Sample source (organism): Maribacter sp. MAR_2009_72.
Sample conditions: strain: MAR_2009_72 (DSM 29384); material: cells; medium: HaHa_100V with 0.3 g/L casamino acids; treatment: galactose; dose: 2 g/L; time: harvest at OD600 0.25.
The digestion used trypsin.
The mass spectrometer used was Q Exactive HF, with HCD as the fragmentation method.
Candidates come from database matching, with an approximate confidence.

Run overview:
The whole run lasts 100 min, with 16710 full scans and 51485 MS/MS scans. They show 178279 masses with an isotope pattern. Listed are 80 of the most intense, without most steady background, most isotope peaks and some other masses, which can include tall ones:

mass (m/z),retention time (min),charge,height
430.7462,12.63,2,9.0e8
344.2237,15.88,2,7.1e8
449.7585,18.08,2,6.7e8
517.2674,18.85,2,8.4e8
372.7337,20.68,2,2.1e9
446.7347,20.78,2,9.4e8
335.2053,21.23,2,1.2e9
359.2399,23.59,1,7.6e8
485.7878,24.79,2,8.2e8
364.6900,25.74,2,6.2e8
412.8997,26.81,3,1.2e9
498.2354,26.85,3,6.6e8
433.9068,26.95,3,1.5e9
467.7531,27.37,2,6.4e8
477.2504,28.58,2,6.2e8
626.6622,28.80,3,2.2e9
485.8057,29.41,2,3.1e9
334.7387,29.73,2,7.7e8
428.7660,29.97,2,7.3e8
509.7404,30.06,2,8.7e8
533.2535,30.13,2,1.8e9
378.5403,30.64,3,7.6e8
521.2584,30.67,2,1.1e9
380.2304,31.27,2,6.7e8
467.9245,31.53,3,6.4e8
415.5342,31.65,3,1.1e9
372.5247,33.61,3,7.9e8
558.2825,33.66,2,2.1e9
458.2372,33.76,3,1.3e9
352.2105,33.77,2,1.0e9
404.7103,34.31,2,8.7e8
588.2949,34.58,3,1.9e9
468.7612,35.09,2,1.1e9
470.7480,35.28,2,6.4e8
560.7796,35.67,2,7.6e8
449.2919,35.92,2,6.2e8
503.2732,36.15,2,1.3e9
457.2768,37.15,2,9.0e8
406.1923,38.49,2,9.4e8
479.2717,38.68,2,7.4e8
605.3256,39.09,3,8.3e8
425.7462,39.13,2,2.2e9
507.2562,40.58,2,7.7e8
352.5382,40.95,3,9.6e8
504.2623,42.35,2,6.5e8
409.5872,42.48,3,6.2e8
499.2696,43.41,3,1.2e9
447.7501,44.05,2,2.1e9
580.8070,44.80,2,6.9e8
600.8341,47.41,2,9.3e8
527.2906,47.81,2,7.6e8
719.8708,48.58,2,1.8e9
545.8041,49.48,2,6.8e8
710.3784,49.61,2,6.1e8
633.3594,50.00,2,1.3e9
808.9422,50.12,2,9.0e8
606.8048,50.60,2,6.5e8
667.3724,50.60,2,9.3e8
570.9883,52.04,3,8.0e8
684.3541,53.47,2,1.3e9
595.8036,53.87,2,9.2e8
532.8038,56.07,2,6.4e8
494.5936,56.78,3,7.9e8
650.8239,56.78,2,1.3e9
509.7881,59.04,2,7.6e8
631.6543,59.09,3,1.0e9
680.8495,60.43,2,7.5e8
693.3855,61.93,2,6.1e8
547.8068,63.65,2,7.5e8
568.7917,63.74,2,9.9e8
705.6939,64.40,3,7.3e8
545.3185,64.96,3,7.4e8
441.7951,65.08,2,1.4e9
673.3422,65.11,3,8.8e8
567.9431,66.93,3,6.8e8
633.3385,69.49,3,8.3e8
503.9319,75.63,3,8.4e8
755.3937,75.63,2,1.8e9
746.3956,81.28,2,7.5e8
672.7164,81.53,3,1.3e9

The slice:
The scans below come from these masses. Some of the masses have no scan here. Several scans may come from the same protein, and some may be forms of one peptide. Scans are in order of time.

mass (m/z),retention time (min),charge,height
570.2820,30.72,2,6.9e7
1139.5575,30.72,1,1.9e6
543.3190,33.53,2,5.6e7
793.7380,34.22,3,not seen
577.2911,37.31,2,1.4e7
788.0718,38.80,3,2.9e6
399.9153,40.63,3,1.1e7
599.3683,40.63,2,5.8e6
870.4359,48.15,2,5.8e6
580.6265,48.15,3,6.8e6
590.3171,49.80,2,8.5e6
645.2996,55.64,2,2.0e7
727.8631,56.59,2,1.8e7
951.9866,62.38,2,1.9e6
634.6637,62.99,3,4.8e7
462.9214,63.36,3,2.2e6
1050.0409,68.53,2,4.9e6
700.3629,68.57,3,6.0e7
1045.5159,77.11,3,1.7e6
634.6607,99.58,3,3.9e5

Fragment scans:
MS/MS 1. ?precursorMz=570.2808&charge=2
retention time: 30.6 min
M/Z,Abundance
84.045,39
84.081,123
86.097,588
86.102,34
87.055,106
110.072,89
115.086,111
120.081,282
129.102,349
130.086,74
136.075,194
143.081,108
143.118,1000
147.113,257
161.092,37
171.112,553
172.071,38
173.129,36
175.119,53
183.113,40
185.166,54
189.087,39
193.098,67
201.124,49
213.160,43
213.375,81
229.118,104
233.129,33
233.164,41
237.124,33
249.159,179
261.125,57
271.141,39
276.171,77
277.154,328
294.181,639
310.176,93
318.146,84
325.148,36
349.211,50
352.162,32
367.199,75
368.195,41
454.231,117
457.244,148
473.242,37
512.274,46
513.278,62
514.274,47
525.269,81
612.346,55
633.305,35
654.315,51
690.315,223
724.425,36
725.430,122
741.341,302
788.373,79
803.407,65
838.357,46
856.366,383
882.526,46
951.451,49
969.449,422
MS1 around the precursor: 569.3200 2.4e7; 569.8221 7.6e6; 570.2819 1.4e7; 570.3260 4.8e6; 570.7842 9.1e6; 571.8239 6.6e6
Possible identities:
1) AVLDSEASGYK, 0.99
Peak identities: 84.045 -> E-18 immonium | 84.081 -> K-17 immonium | 86.097 -> L/I immonium | 129.102 -> y1-18 | 130.086 -> y1-17 | 136.075 -> Y immonium | 143.118 -> a2 | 147.113 -> y1 | 171.112 -> b2 | 185.166 -> internal VL-28 | 201.124 -> internal LD-28 | 213.160 -> internal VL | 229.118 -> internal LD | 310.176 -> y2 | 367.199 -> y3 | 454.231 -> y4 | 525.269 -> y5 | 654.315 -> y6 | 741.341 -> y7 | 838.357 -> y8-18 | 856.366 -> y8 | 951.451 -> y9-18 | 969.449 -> y9

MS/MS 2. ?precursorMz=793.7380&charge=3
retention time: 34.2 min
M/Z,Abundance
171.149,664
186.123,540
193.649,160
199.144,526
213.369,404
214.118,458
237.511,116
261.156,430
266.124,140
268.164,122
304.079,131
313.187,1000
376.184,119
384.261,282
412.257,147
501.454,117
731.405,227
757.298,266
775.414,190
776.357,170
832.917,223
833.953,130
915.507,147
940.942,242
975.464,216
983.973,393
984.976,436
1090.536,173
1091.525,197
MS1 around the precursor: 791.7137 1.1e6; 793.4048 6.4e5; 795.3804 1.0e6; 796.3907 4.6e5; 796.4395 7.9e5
Possible identities:
1) VVNVSNTGGTTNATM[Oxidation]AINLKDNK as its M+1 isotope, 0.90
Peak identities: 171.149 -> a2 | 186.123 -> internal VN-28 | 199.144 -> b2 | 214.118 -> internal VN | 261.156 -> y2 | 313.187 -> b3 | 376.184 -> y3 | 384.261 -> a4 | 412.257 -> b4 | 731.405 -> y6 | 832.917 -> y16^2 | 975.464 -> y19-17^2 | 983.973 -> y19^2 | 1090.536 -> y21^2

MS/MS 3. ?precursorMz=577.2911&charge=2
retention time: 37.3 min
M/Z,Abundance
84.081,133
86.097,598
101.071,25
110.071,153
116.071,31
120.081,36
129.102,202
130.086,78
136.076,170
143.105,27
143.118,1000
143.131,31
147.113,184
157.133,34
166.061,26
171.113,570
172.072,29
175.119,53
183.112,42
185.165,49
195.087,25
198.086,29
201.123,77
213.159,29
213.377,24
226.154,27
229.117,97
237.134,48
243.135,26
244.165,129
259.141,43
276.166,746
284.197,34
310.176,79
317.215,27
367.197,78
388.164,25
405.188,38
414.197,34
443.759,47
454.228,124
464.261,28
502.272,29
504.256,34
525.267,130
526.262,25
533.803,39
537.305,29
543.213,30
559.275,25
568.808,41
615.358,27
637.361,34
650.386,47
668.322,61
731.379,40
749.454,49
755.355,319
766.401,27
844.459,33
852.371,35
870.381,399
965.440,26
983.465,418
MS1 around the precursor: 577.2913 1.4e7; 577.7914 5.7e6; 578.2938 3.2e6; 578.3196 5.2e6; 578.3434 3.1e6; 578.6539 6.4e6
Relative to scan 1, the neutral mass is about 14.02 Da heavier. Shared peaks include that scan's b2, y1, y2, y3, y4 and y5. Shifted by that mass: scan 1's y6 to 668.322, y7 to 755.355, y8 to 870.381, y9 to 983.465.
Possible identities:
1) AVLDSE[Methyl]ASGYK, 0.90
Peak identities: 84.081 -> K-17 immonium | 86.097 -> L/I immonium | 129.102 -> y1-18 | 130.086 -> y1-17 | 136.076 -> Y immonium | 143.118 -> a2 | 147.113 -> y1 | 171.113 -> b2 | 185.165 -> internal VL-28 | 201.123 -> internal LD-28 | 213.159 -> internal VL | 229.117 -> internal LD | 284.197 -> b3 | 310.176 -> y2 | 367.197 -> y3 | 454.228 -> y4 | 525.267 -> y5 | 668.322 -> y6 | 755.355 -> y7 | 852.371 -> y8-18 | 870.381 -> y8 | 983.465 -> y9

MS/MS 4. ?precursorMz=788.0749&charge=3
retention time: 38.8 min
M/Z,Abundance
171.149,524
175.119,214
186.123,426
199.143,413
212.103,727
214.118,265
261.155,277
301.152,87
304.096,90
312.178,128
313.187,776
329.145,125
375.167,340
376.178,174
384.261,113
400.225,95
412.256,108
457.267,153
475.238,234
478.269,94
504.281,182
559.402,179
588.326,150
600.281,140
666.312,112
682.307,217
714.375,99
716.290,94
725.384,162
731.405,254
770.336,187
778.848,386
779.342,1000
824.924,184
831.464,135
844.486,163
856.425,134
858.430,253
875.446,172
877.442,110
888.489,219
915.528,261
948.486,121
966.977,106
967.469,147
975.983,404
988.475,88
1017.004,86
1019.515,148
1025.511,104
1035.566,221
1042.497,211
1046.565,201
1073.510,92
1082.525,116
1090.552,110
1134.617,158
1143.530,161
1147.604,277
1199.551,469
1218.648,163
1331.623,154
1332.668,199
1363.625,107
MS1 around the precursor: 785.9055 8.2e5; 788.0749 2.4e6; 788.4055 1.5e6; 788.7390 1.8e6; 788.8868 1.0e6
Possible identities:
1) VVNVSNTGGTTNATMAINLKDNK, 0.99
Peak identities: 171.149 -> a2 | 199.143 -> b2 | 261.155 -> y2 | 301.152 -> internal NVS | 313.187 -> b3 | 375.167 -> internal ATMA | 376.178 -> y3 | 384.261 -> a4 | 412.256 -> b4 | 504.281 -> y4 | 714.375 -> b7 | 731.405 -> y6 | 824.924 -> y16^2 | 844.486 -> y7 | 875.446 -> y17^2 | 915.528 -> y8 | 966.977 -> y19-18^2 | 967.469 -> y19-17^2 | 975.983 -> y19^2 | 1017.004 -> y20-17^2 | 1025.511 -> y20^2 | 1046.565 -> y9 | 1082.525 -> y21^2 | 1147.604 -> y10 | 1218.648 -> y11 | 1332.668 -> y12
Looks chimeric with: TEQQAAAGALGSDVMK, 2+, precursor 788.88. Ions: 877.442 -> y9 | 948.486 -> y10 | 1019.515 -> y11 | 1090.552 -> y12

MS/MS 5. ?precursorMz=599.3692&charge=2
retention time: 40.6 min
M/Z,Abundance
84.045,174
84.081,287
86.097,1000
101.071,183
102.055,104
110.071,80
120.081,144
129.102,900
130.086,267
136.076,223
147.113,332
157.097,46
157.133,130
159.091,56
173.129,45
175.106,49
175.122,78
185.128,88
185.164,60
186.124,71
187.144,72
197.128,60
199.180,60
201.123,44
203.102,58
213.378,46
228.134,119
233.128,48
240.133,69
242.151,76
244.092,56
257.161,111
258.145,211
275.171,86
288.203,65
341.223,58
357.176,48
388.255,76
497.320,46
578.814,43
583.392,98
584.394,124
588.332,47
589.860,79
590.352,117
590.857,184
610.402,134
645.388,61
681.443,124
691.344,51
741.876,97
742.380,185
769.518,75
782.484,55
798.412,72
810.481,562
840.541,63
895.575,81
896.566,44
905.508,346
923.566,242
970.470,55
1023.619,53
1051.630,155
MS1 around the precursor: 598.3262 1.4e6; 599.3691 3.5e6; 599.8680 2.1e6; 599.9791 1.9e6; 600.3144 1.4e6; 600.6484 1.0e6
Possible identities:
1) RNLLIAELQK, 0.99
Peak identities: 84.045 -> E-18 immonium | 84.081 -> K-17 immonium | 86.097 -> L/I immonium | 101.071 -> Q immonium | 102.055 -> E immonium | 129.102 -> y1-18 | 130.086 -> y1-17 | 147.113 -> y1 | 157.133 -> internal IA-28 | 185.128 -> internal IA | 228.134 -> internal NL | 242.151 -> internal LQ | 257.161 -> y2-18 | 258.145 -> y2-17 | 275.171 -> y2 | 341.223 -> b6^2 | 388.255 -> y3 | 497.320 -> b4 | 588.332 -> y5 | 590.857 -> parent-17^2 | 610.402 -> b5 | 681.443 -> b6 | 782.484 -> a7 | 810.481 -> b7 | 895.575 -> a8 | 923.566 -> b8 | 1023.619 -> y9-18 | 1051.630 -> b9

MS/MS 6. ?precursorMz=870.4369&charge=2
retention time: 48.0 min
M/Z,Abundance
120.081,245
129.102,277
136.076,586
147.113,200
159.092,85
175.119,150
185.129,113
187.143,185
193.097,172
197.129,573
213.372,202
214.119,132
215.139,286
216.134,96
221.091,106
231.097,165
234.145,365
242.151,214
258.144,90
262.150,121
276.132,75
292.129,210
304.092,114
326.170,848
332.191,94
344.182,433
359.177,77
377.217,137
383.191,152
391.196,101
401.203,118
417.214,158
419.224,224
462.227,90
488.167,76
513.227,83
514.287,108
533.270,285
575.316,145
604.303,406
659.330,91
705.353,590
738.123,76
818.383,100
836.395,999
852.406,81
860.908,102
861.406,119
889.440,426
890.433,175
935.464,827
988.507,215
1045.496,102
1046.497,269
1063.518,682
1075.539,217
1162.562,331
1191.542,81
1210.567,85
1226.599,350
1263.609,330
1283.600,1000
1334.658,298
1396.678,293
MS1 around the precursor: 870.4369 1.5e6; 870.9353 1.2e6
Possible identities:
1) LTELGYQVMTANSGQK, 0.99
Peak identities: 129.102 -> y1-18 | 136.076 -> Y immonium | 147.113 -> y1 | 187.143 -> a2 | 193.097 -> internal GY-28 | 197.129 -> b2-18 | 215.139 -> b2 | 221.091 -> internal GY | 231.097 -> internal TE | 258.144 -> y2-17 | 292.129 -> internal YQ | 326.170 -> b3-18 | 332.191 -> y3 | 344.182 -> b3 | 359.177 -> internal QVM | 391.196 -> internal YQV | 401.203 -> internal TELG | 419.224 -> y4 | 514.287 -> b5 | 533.270 -> y5 | 604.303 -> y6 | 659.330 -> b6-18 | 705.353 -> y7 | 818.383 -> y8-18 | 836.395 -> y8 | 935.464 -> y9 | 1045.496 -> y10-18 | 1046.497 -> y10-17 | 1063.518 -> y10 | 1226.599 -> y11 | 1283.600 -> y12 | 1396.678 -> y13

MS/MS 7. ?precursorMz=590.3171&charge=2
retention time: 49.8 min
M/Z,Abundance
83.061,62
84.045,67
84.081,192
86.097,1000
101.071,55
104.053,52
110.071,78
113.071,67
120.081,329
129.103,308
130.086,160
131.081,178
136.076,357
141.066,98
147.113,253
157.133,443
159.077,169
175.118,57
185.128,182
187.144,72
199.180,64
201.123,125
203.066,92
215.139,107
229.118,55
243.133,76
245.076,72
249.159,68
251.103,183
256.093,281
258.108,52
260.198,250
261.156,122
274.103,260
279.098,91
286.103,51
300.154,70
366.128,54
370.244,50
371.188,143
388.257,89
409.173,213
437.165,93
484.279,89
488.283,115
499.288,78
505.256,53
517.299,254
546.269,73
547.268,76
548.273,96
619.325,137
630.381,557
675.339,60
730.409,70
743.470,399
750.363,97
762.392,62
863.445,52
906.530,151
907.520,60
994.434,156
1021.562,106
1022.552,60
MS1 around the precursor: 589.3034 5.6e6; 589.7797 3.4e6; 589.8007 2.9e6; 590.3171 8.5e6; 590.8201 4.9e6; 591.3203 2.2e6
Possible identities:
1) ASDYIIEQLK, 0.99
Peak identities: 84.045 -> E-18 immonium | 84.081 -> K-17 immonium | 86.097 -> L/I immonium | 101.071 -> Q immonium | 129.103 -> y1-18 | 130.086 -> y1-17 | 131.081 -> a2 | 136.076 -> Y immonium | 141.066 -> b2-18 | 147.113 -> y1 | 159.077 -> b2 | 203.066 -> internal SD | 215.139 -> internal IE-28 | 243.133 -> internal IE | 251.103 -> internal DY-28 | 256.093 -> b3-18 | 258.108 -> internal EQ | 260.198 -> y2 | 274.103 -> b3 | 279.098 -> internal DY | 366.128 -> internal SDY | 370.244 -> y3-18 | 388.257 -> y3 | 409.173 -> a4 | 437.165 -> b4 | 484.279 -> internal IIEQ | 499.288 -> y4-18 | 517.299 -> y4 | 630.381 -> y5 | 743.470 -> y6 | 906.530 -> y7 | 1021.562 -> y8

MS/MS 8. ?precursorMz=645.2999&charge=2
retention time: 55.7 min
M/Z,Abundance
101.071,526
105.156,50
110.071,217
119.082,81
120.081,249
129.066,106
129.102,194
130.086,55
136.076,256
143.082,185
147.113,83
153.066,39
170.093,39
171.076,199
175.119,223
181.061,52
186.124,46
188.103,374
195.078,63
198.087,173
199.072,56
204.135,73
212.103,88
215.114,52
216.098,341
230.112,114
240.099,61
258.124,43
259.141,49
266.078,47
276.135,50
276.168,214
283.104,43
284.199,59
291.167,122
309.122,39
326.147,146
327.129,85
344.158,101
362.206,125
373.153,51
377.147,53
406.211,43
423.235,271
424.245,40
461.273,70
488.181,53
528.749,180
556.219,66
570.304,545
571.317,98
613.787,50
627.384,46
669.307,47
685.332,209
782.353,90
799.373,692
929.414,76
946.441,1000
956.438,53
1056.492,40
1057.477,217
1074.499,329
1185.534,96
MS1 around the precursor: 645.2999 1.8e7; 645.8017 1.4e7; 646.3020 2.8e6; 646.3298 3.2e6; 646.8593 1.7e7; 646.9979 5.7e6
Possible identities:
1) NTQFNDFFTR, 0.99
Peak identities: 101.071 -> Q immonium | 120.081 -> F immonium | 175.119 -> y1 | 188.103 -> a2 | 198.087 -> b2-18 | 199.072 -> b2-17 | 212.103 -> internal TQ-18 | 216.098 -> b2 | 230.112 -> internal TQ | 259.141 -> y2-17 | 276.135 -> internal QF | 276.168 -> y2 | 326.147 -> b3-18 | 327.129 -> b3-17 | 344.158 -> b3 | 377.147 -> internal FND | 406.211 -> y3-17 | 423.235 -> y3 | 528.749 -> y8-18^2 | 570.304 -> y4 | 685.332 -> y5 | 782.353 -> y6-17 | 799.373 -> y6 | 929.414 -> y7-17 | 946.441 -> y7 | 1056.492 -> y8-18 | 1057.477 -> y8-17 | 1074.499 -> y8

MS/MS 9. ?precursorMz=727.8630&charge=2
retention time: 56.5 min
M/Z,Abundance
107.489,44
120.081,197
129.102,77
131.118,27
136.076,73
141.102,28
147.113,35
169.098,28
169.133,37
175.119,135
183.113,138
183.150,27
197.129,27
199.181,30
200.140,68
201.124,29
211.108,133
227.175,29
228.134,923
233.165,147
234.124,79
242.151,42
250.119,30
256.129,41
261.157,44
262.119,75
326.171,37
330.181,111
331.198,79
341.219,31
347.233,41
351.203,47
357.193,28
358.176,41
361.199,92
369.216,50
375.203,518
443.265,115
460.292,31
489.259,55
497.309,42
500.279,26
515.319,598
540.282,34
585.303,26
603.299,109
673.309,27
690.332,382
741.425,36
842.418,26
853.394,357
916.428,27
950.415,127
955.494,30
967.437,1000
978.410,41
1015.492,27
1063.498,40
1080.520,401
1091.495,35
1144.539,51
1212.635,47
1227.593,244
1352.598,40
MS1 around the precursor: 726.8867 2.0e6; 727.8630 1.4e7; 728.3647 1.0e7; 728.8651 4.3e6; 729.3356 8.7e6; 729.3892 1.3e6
Possible identities:
1) LNFINYSNQWR, 0.99
Peak identities: 120.081 -> F immonium | 136.076 -> Y immonium | 175.119 -> y1 | 200.140 -> a2 | 211.108 -> b2-17 | 228.134 -> b2 | 233.165 -> internal FI-28 | 234.124 -> internal NF-28 | 261.157 -> internal FI | 262.119 -> internal NF | 357.193 -> b3-18 | 358.176 -> b3-17 | 361.199 -> y2 | 375.203 -> b3 | 489.259 -> y3 | 585.303 -> b5-17 | 603.299 -> y4 | 673.309 -> y5-17 | 690.332 -> y5 | 853.394 -> y6 | 950.415 -> y7-17 | 967.437 -> y7 | 1063.498 -> y8-17 | 1080.520 -> y8 | 1227.593 -> y9

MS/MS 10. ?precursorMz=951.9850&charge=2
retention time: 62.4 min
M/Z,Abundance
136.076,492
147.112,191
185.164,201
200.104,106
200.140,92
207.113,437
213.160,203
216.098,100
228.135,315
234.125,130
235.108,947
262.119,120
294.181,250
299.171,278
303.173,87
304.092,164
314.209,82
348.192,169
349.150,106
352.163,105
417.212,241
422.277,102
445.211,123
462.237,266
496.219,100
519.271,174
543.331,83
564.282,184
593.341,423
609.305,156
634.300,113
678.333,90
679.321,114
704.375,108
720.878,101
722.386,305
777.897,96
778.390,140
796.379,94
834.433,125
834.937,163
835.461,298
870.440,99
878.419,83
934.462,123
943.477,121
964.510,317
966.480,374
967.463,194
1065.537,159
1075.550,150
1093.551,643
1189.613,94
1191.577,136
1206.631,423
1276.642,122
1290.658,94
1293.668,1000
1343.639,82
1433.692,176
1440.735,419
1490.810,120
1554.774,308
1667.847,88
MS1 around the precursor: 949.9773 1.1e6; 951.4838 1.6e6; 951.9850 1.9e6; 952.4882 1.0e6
Possible identities:
1) YALNFSIEEIEGNKFK as its M+1 isotope, 0.99
Peak identities: 136.076 -> Y immonium | 147.112 -> y1 | 200.140 -> internal LN-28 | 207.113 -> a2 | 228.135 -> internal LN | 234.125 -> internal NF-28 | 235.108 -> b2 | 262.119 -> internal NF | 294.181 -> y2 | 299.171 -> internal ALN | 348.192 -> b3 | 349.150 -> internal NFS | 422.277 -> y3 | 445.211 -> b4-17 | 462.237 -> b4 | 593.341 -> y5 | 609.305 -> b5 | 678.333 -> b6-18 | 704.375 -> y6-18 | 720.878 -> y12^2 | 722.386 -> y6 | 777.897 -> y13^2 | 796.379 -> b14-17^2 | 834.433 -> y14^2 | 834.937 -> y14^2 iso1 | 835.461 -> y7 | 964.510 -> y8 | 1075.550 -> y9-18 | 1093.551 -> y9 | 1189.613 -> y10-17 | 1206.631 -> y10 | 1276.642 -> y11-17 | 1293.668 -> y11 | 1440.735 -> y12 | 1554.774 -> y13 | 1667.847 -> y14

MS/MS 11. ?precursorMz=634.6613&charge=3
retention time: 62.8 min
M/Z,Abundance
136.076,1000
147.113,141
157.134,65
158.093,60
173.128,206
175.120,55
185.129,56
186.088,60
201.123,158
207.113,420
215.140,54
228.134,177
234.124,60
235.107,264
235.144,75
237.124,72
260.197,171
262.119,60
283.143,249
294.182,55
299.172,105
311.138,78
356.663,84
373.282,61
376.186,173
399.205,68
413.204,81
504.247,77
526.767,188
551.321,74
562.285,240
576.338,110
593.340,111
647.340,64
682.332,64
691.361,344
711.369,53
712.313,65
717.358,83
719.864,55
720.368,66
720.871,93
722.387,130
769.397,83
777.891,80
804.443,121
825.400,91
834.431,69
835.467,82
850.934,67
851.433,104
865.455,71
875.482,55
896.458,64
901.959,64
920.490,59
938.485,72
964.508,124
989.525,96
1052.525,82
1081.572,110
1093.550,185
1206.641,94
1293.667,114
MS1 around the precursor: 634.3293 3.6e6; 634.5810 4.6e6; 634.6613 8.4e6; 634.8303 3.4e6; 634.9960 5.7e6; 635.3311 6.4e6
Possible identities:
1) YALNFSIEEIEGNKFK, 0.99
Peak identities: 136.076 -> Y immonium | 147.113 -> y1 | 207.113 -> a2 | 235.107 -> b2 | 294.182 -> y2 | 299.172 -> internal ALN | 593.340 -> y5 | 647.340 -> y11^2 | 720.871 -> y12^2 | 722.387 -> y6 | 777.891 -> y13^2 | 834.431 -> y14^2 | 835.467 -> y7 | 964.508 -> y8 | 1093.550 -> y9 | 1206.641 -> y10 | 1293.667 -> y11

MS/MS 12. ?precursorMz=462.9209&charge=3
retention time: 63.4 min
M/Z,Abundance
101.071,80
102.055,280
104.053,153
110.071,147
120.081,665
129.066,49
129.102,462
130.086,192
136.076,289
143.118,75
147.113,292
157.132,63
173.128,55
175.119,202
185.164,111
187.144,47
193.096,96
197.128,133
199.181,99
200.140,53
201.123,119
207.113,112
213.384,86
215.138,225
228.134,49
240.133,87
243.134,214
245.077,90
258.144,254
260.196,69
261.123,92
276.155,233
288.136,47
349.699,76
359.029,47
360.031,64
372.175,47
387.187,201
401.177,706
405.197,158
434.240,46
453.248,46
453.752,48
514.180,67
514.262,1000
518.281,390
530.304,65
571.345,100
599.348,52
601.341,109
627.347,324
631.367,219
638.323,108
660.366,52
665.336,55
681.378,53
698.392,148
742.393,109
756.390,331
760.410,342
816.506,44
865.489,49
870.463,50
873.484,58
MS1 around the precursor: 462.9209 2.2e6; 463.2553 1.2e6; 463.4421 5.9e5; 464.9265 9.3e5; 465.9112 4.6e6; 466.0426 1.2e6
Possible identities:
1) REDILEILEEK, 0.99
Peak identities: 102.055 -> E immonium | 129.102 -> y1-18 | 130.086 -> y1-17 | 147.113 -> y1 | 215.138 -> internal LE-28 | 243.134 -> internal LE | 245.077 -> internal ED | 258.144 -> y2-18 | 276.155 -> y2 | 372.175 -> internal LEE | 387.187 -> y3-18 | 401.177 -> b3 | 405.197 -> y3 | 514.262 -> b4 | 518.281 -> y4 | 599.348 -> a5 | 627.347 -> b5 | 631.367 -> y5 | 742.393 -> y6-18 | 756.390 -> b6 | 760.410 -> y6 | 873.484 -> y7

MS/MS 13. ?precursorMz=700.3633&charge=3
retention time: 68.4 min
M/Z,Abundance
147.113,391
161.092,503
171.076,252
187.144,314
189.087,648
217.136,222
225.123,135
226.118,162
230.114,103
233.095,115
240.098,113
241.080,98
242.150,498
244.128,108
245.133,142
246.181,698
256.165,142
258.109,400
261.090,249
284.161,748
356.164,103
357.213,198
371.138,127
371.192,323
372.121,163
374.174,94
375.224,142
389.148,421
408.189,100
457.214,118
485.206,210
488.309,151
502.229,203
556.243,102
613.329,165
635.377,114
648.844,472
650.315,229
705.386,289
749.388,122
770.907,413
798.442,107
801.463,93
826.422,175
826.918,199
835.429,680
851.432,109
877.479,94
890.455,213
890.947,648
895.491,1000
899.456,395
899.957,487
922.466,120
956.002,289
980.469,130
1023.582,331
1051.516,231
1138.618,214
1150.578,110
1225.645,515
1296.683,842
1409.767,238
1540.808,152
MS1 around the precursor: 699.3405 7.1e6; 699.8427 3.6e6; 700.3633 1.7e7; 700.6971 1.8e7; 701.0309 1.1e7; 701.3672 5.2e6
Possible identities:
1) STIQEMIASDKPYFLEVK, 0.99
Peak identities: 147.113 -> y1 | 161.092 -> a2 | 171.076 -> b2-18 | 189.087 -> b2 | 217.136 -> internal MI-28 | 230.114 -> internal QE-28 | 233.095 -> internal EM-28 | 240.098 -> internal QE-18 | 242.150 -> internal IQ | 244.128 -> internal DK | 245.133 -> internal MI | 246.181 -> y2 | 258.109 -> internal QE | 261.090 -> internal EM | 284.161 -> b3-18 | 356.164 -> internal EMI-18 | 357.213 -> y3-18 | 371.138 -> internal QEM-18 | 371.192 -> internal IQE | 374.174 -> internal EMI | 375.224 -> y3 | 389.148 -> internal QEM | 408.189 -> internal PYF | 488.309 -> y4 | 502.229 -> internal IQEM | 613.329 -> y10^2 | 635.377 -> y5 | 648.844 -> y11^2 | 650.315 -> internal PYFLE | 705.386 -> y12^2 | 749.388 -> internal PYFLEV | 770.907 -> y13^2 | 798.442 -> y6 | 826.422 -> y14-18^2 | 826.918 -> y14-17^2 | 835.429 -> y14^2 | 877.479 -> y7-18 | 890.455 -> y15-18^2 | 890.947 -> y15-17^2 | 895.491 -> y7 | 899.456 -> y15^2 | 899.957 -> y15^2 iso1 | 956.002 -> y16^2 | 1023.582 -> y8 | 1138.618 -> y9 | 1225.645 -> y10 | 1296.683 -> y11 | 1409.767 -> y12 | 1540.808 -> y13

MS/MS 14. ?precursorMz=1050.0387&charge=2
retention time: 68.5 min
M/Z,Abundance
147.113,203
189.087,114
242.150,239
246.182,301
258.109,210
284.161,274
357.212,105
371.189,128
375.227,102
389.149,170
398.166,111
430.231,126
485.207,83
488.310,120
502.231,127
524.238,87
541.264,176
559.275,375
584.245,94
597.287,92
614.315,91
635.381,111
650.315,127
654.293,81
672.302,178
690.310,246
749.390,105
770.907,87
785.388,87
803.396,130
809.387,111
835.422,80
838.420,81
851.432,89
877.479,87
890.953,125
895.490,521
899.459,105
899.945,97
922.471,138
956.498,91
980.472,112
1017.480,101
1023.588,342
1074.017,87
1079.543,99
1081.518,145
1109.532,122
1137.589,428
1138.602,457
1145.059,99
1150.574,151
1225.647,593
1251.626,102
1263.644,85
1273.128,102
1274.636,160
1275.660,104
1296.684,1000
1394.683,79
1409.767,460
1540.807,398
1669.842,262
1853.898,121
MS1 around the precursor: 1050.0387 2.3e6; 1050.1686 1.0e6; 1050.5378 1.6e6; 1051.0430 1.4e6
Same neutral mass as scan 13, in a different charge state and at about the same time. The peaks in common include that scan's y8, y10, y11, y12, y13, y13^2, y14^2 and y15^2.
Possible identities:
1) STIQEMIASDKPYFLEVK, 0.99
Peak identities: 147.113 -> y1 | 189.087 -> b2 | 242.150 -> internal IQ | 246.182 -> y2 | 258.109 -> internal QE | 284.161 -> b3-18 | 357.212 -> y3-18 | 375.227 -> y3 | 389.149 -> internal QEM | 430.231 -> b4 | 488.310 -> y4 | 502.231 -> internal IQEM | 541.264 -> b5-18 | 559.275 -> b5 | 635.381 -> y5 | 650.315 -> internal PYFLE | 672.302 -> b6-18 | 690.310 -> b6 | 749.390 -> internal PYFLEV | 770.907 -> y13^2 | 785.388 -> b7-18 | 803.396 -> b7 | 835.422 -> y14^2 | 877.479 -> y7-18 | 890.953 -> y15-17^2 | 895.490 -> y7 | 899.459 -> y15^2 | 1023.588 -> y8 | 1225.647 -> y10 | 1296.684 -> y11 | 1409.767 -> y12 | 1540.807 -> y13 | 1669.842 -> y14 | 1853.898 -> b16

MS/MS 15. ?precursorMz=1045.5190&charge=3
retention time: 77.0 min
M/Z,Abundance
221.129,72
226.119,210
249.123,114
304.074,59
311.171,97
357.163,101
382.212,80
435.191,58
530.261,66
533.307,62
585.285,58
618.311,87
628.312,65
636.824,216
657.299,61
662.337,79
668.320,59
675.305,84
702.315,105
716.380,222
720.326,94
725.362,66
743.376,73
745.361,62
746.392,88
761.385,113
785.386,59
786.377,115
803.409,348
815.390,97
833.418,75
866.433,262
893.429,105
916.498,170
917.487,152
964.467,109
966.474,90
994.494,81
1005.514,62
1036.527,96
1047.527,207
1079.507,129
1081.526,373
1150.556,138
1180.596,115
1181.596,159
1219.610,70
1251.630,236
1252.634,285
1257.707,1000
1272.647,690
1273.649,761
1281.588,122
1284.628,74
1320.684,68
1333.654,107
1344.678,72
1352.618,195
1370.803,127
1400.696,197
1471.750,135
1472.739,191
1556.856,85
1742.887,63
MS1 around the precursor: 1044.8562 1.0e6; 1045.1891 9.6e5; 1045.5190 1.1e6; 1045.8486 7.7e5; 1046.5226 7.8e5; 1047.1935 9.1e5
Possible identities: unassigned

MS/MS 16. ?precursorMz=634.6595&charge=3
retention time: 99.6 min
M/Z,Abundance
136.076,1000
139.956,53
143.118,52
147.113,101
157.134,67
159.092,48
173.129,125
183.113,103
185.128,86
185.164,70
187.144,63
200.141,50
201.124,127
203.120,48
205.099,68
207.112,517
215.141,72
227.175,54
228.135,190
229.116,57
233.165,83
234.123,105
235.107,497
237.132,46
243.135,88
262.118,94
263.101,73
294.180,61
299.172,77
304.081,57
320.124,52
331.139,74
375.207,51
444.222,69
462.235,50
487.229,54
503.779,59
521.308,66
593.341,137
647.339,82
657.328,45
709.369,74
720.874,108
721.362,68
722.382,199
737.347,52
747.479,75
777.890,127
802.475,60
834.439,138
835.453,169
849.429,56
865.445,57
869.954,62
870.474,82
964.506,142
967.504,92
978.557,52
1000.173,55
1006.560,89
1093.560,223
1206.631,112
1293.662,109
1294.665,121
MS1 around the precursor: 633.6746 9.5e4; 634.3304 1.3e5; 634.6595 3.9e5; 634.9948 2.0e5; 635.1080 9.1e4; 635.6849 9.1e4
The same precursor as scan 11, but 37 min later. The peaks in common include scan 11's y8, y9, y10, y11, y11^2, y12^2, y13^2 and y14^2.
Possible identities:
1) YALNFSIEEIEGNKFK, 0.99
Peak identities: 136.076 -> Y immonium | 147.113 -> y1 | 157.134 -> internal AL-28 | 173.129 -> internal SI-28 | 183.113 -> internal SI-18 | 185.128 -> internal AL | 200.141 -> internal LN-28 | 201.124 -> internal SI | 207.112 -> a2 | 215.141 -> internal IE-28 | 228.135 -> internal LN | 234.123 -> internal NF-28 | 235.107 -> b2 | 243.135 -> internal IE | 262.118 -> internal NF | 294.180 -> y2 | 299.172 -> internal ALN | 444.222 -> b4-18 | 462.235 -> b4 | 593.341 -> y5 | 647.339 -> y11^2 | 720.874 -> y12^2 | 722.382 -> y6 | 777.890 -> y13^2 | 834.439 -> y14^2 | 835.453 -> y7 | 869.954 -> y15^2 | 964.506 -> y8 | 1093.560 -> y9 | 1206.631 -> y10 | 1293.662 -> y11 | 1294.665 -> y11 iso1

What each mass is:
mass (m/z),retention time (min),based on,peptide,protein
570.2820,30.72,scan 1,AVLDSEASGYK,-
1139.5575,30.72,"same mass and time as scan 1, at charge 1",AVLDSEASGYK,-
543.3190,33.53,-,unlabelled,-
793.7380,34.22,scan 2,VVNVSNTGGTTNATM[Oxidation]AINLKDNK as its M+1 isotope,-
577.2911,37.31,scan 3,AVLDSE[Methyl]ASGYK,-
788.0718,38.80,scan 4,VVNVSNTGGTTNATMAINLKDNK,-
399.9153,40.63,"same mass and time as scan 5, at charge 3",RNLLIAELQK,-
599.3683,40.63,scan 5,RNLLIAELQK,-
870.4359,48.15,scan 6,LTELGYQVMTANSGQK,-
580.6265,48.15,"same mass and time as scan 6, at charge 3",LTELGYQVMTANSGQK,-
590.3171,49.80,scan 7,ASDYIIEQLK,Choline dehydrogenase (A0A1H4U489)
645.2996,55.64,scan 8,NTQFNDFFTR,-
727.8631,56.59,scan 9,LNFINYSNQWR,-
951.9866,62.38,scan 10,YALNFSIEEIEGNKFK as its M+1 isotope,-
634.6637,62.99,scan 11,YALNFSIEEIEGNKFK,-
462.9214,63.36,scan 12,REDILEILEEK,-
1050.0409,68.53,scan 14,STIQEMIASDKPYFLEVK,-
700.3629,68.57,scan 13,STIQEMIASDKPYFLEVK,-
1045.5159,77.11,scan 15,unlabelled,-
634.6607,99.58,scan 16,YALNFSIEEIEGNKFK,-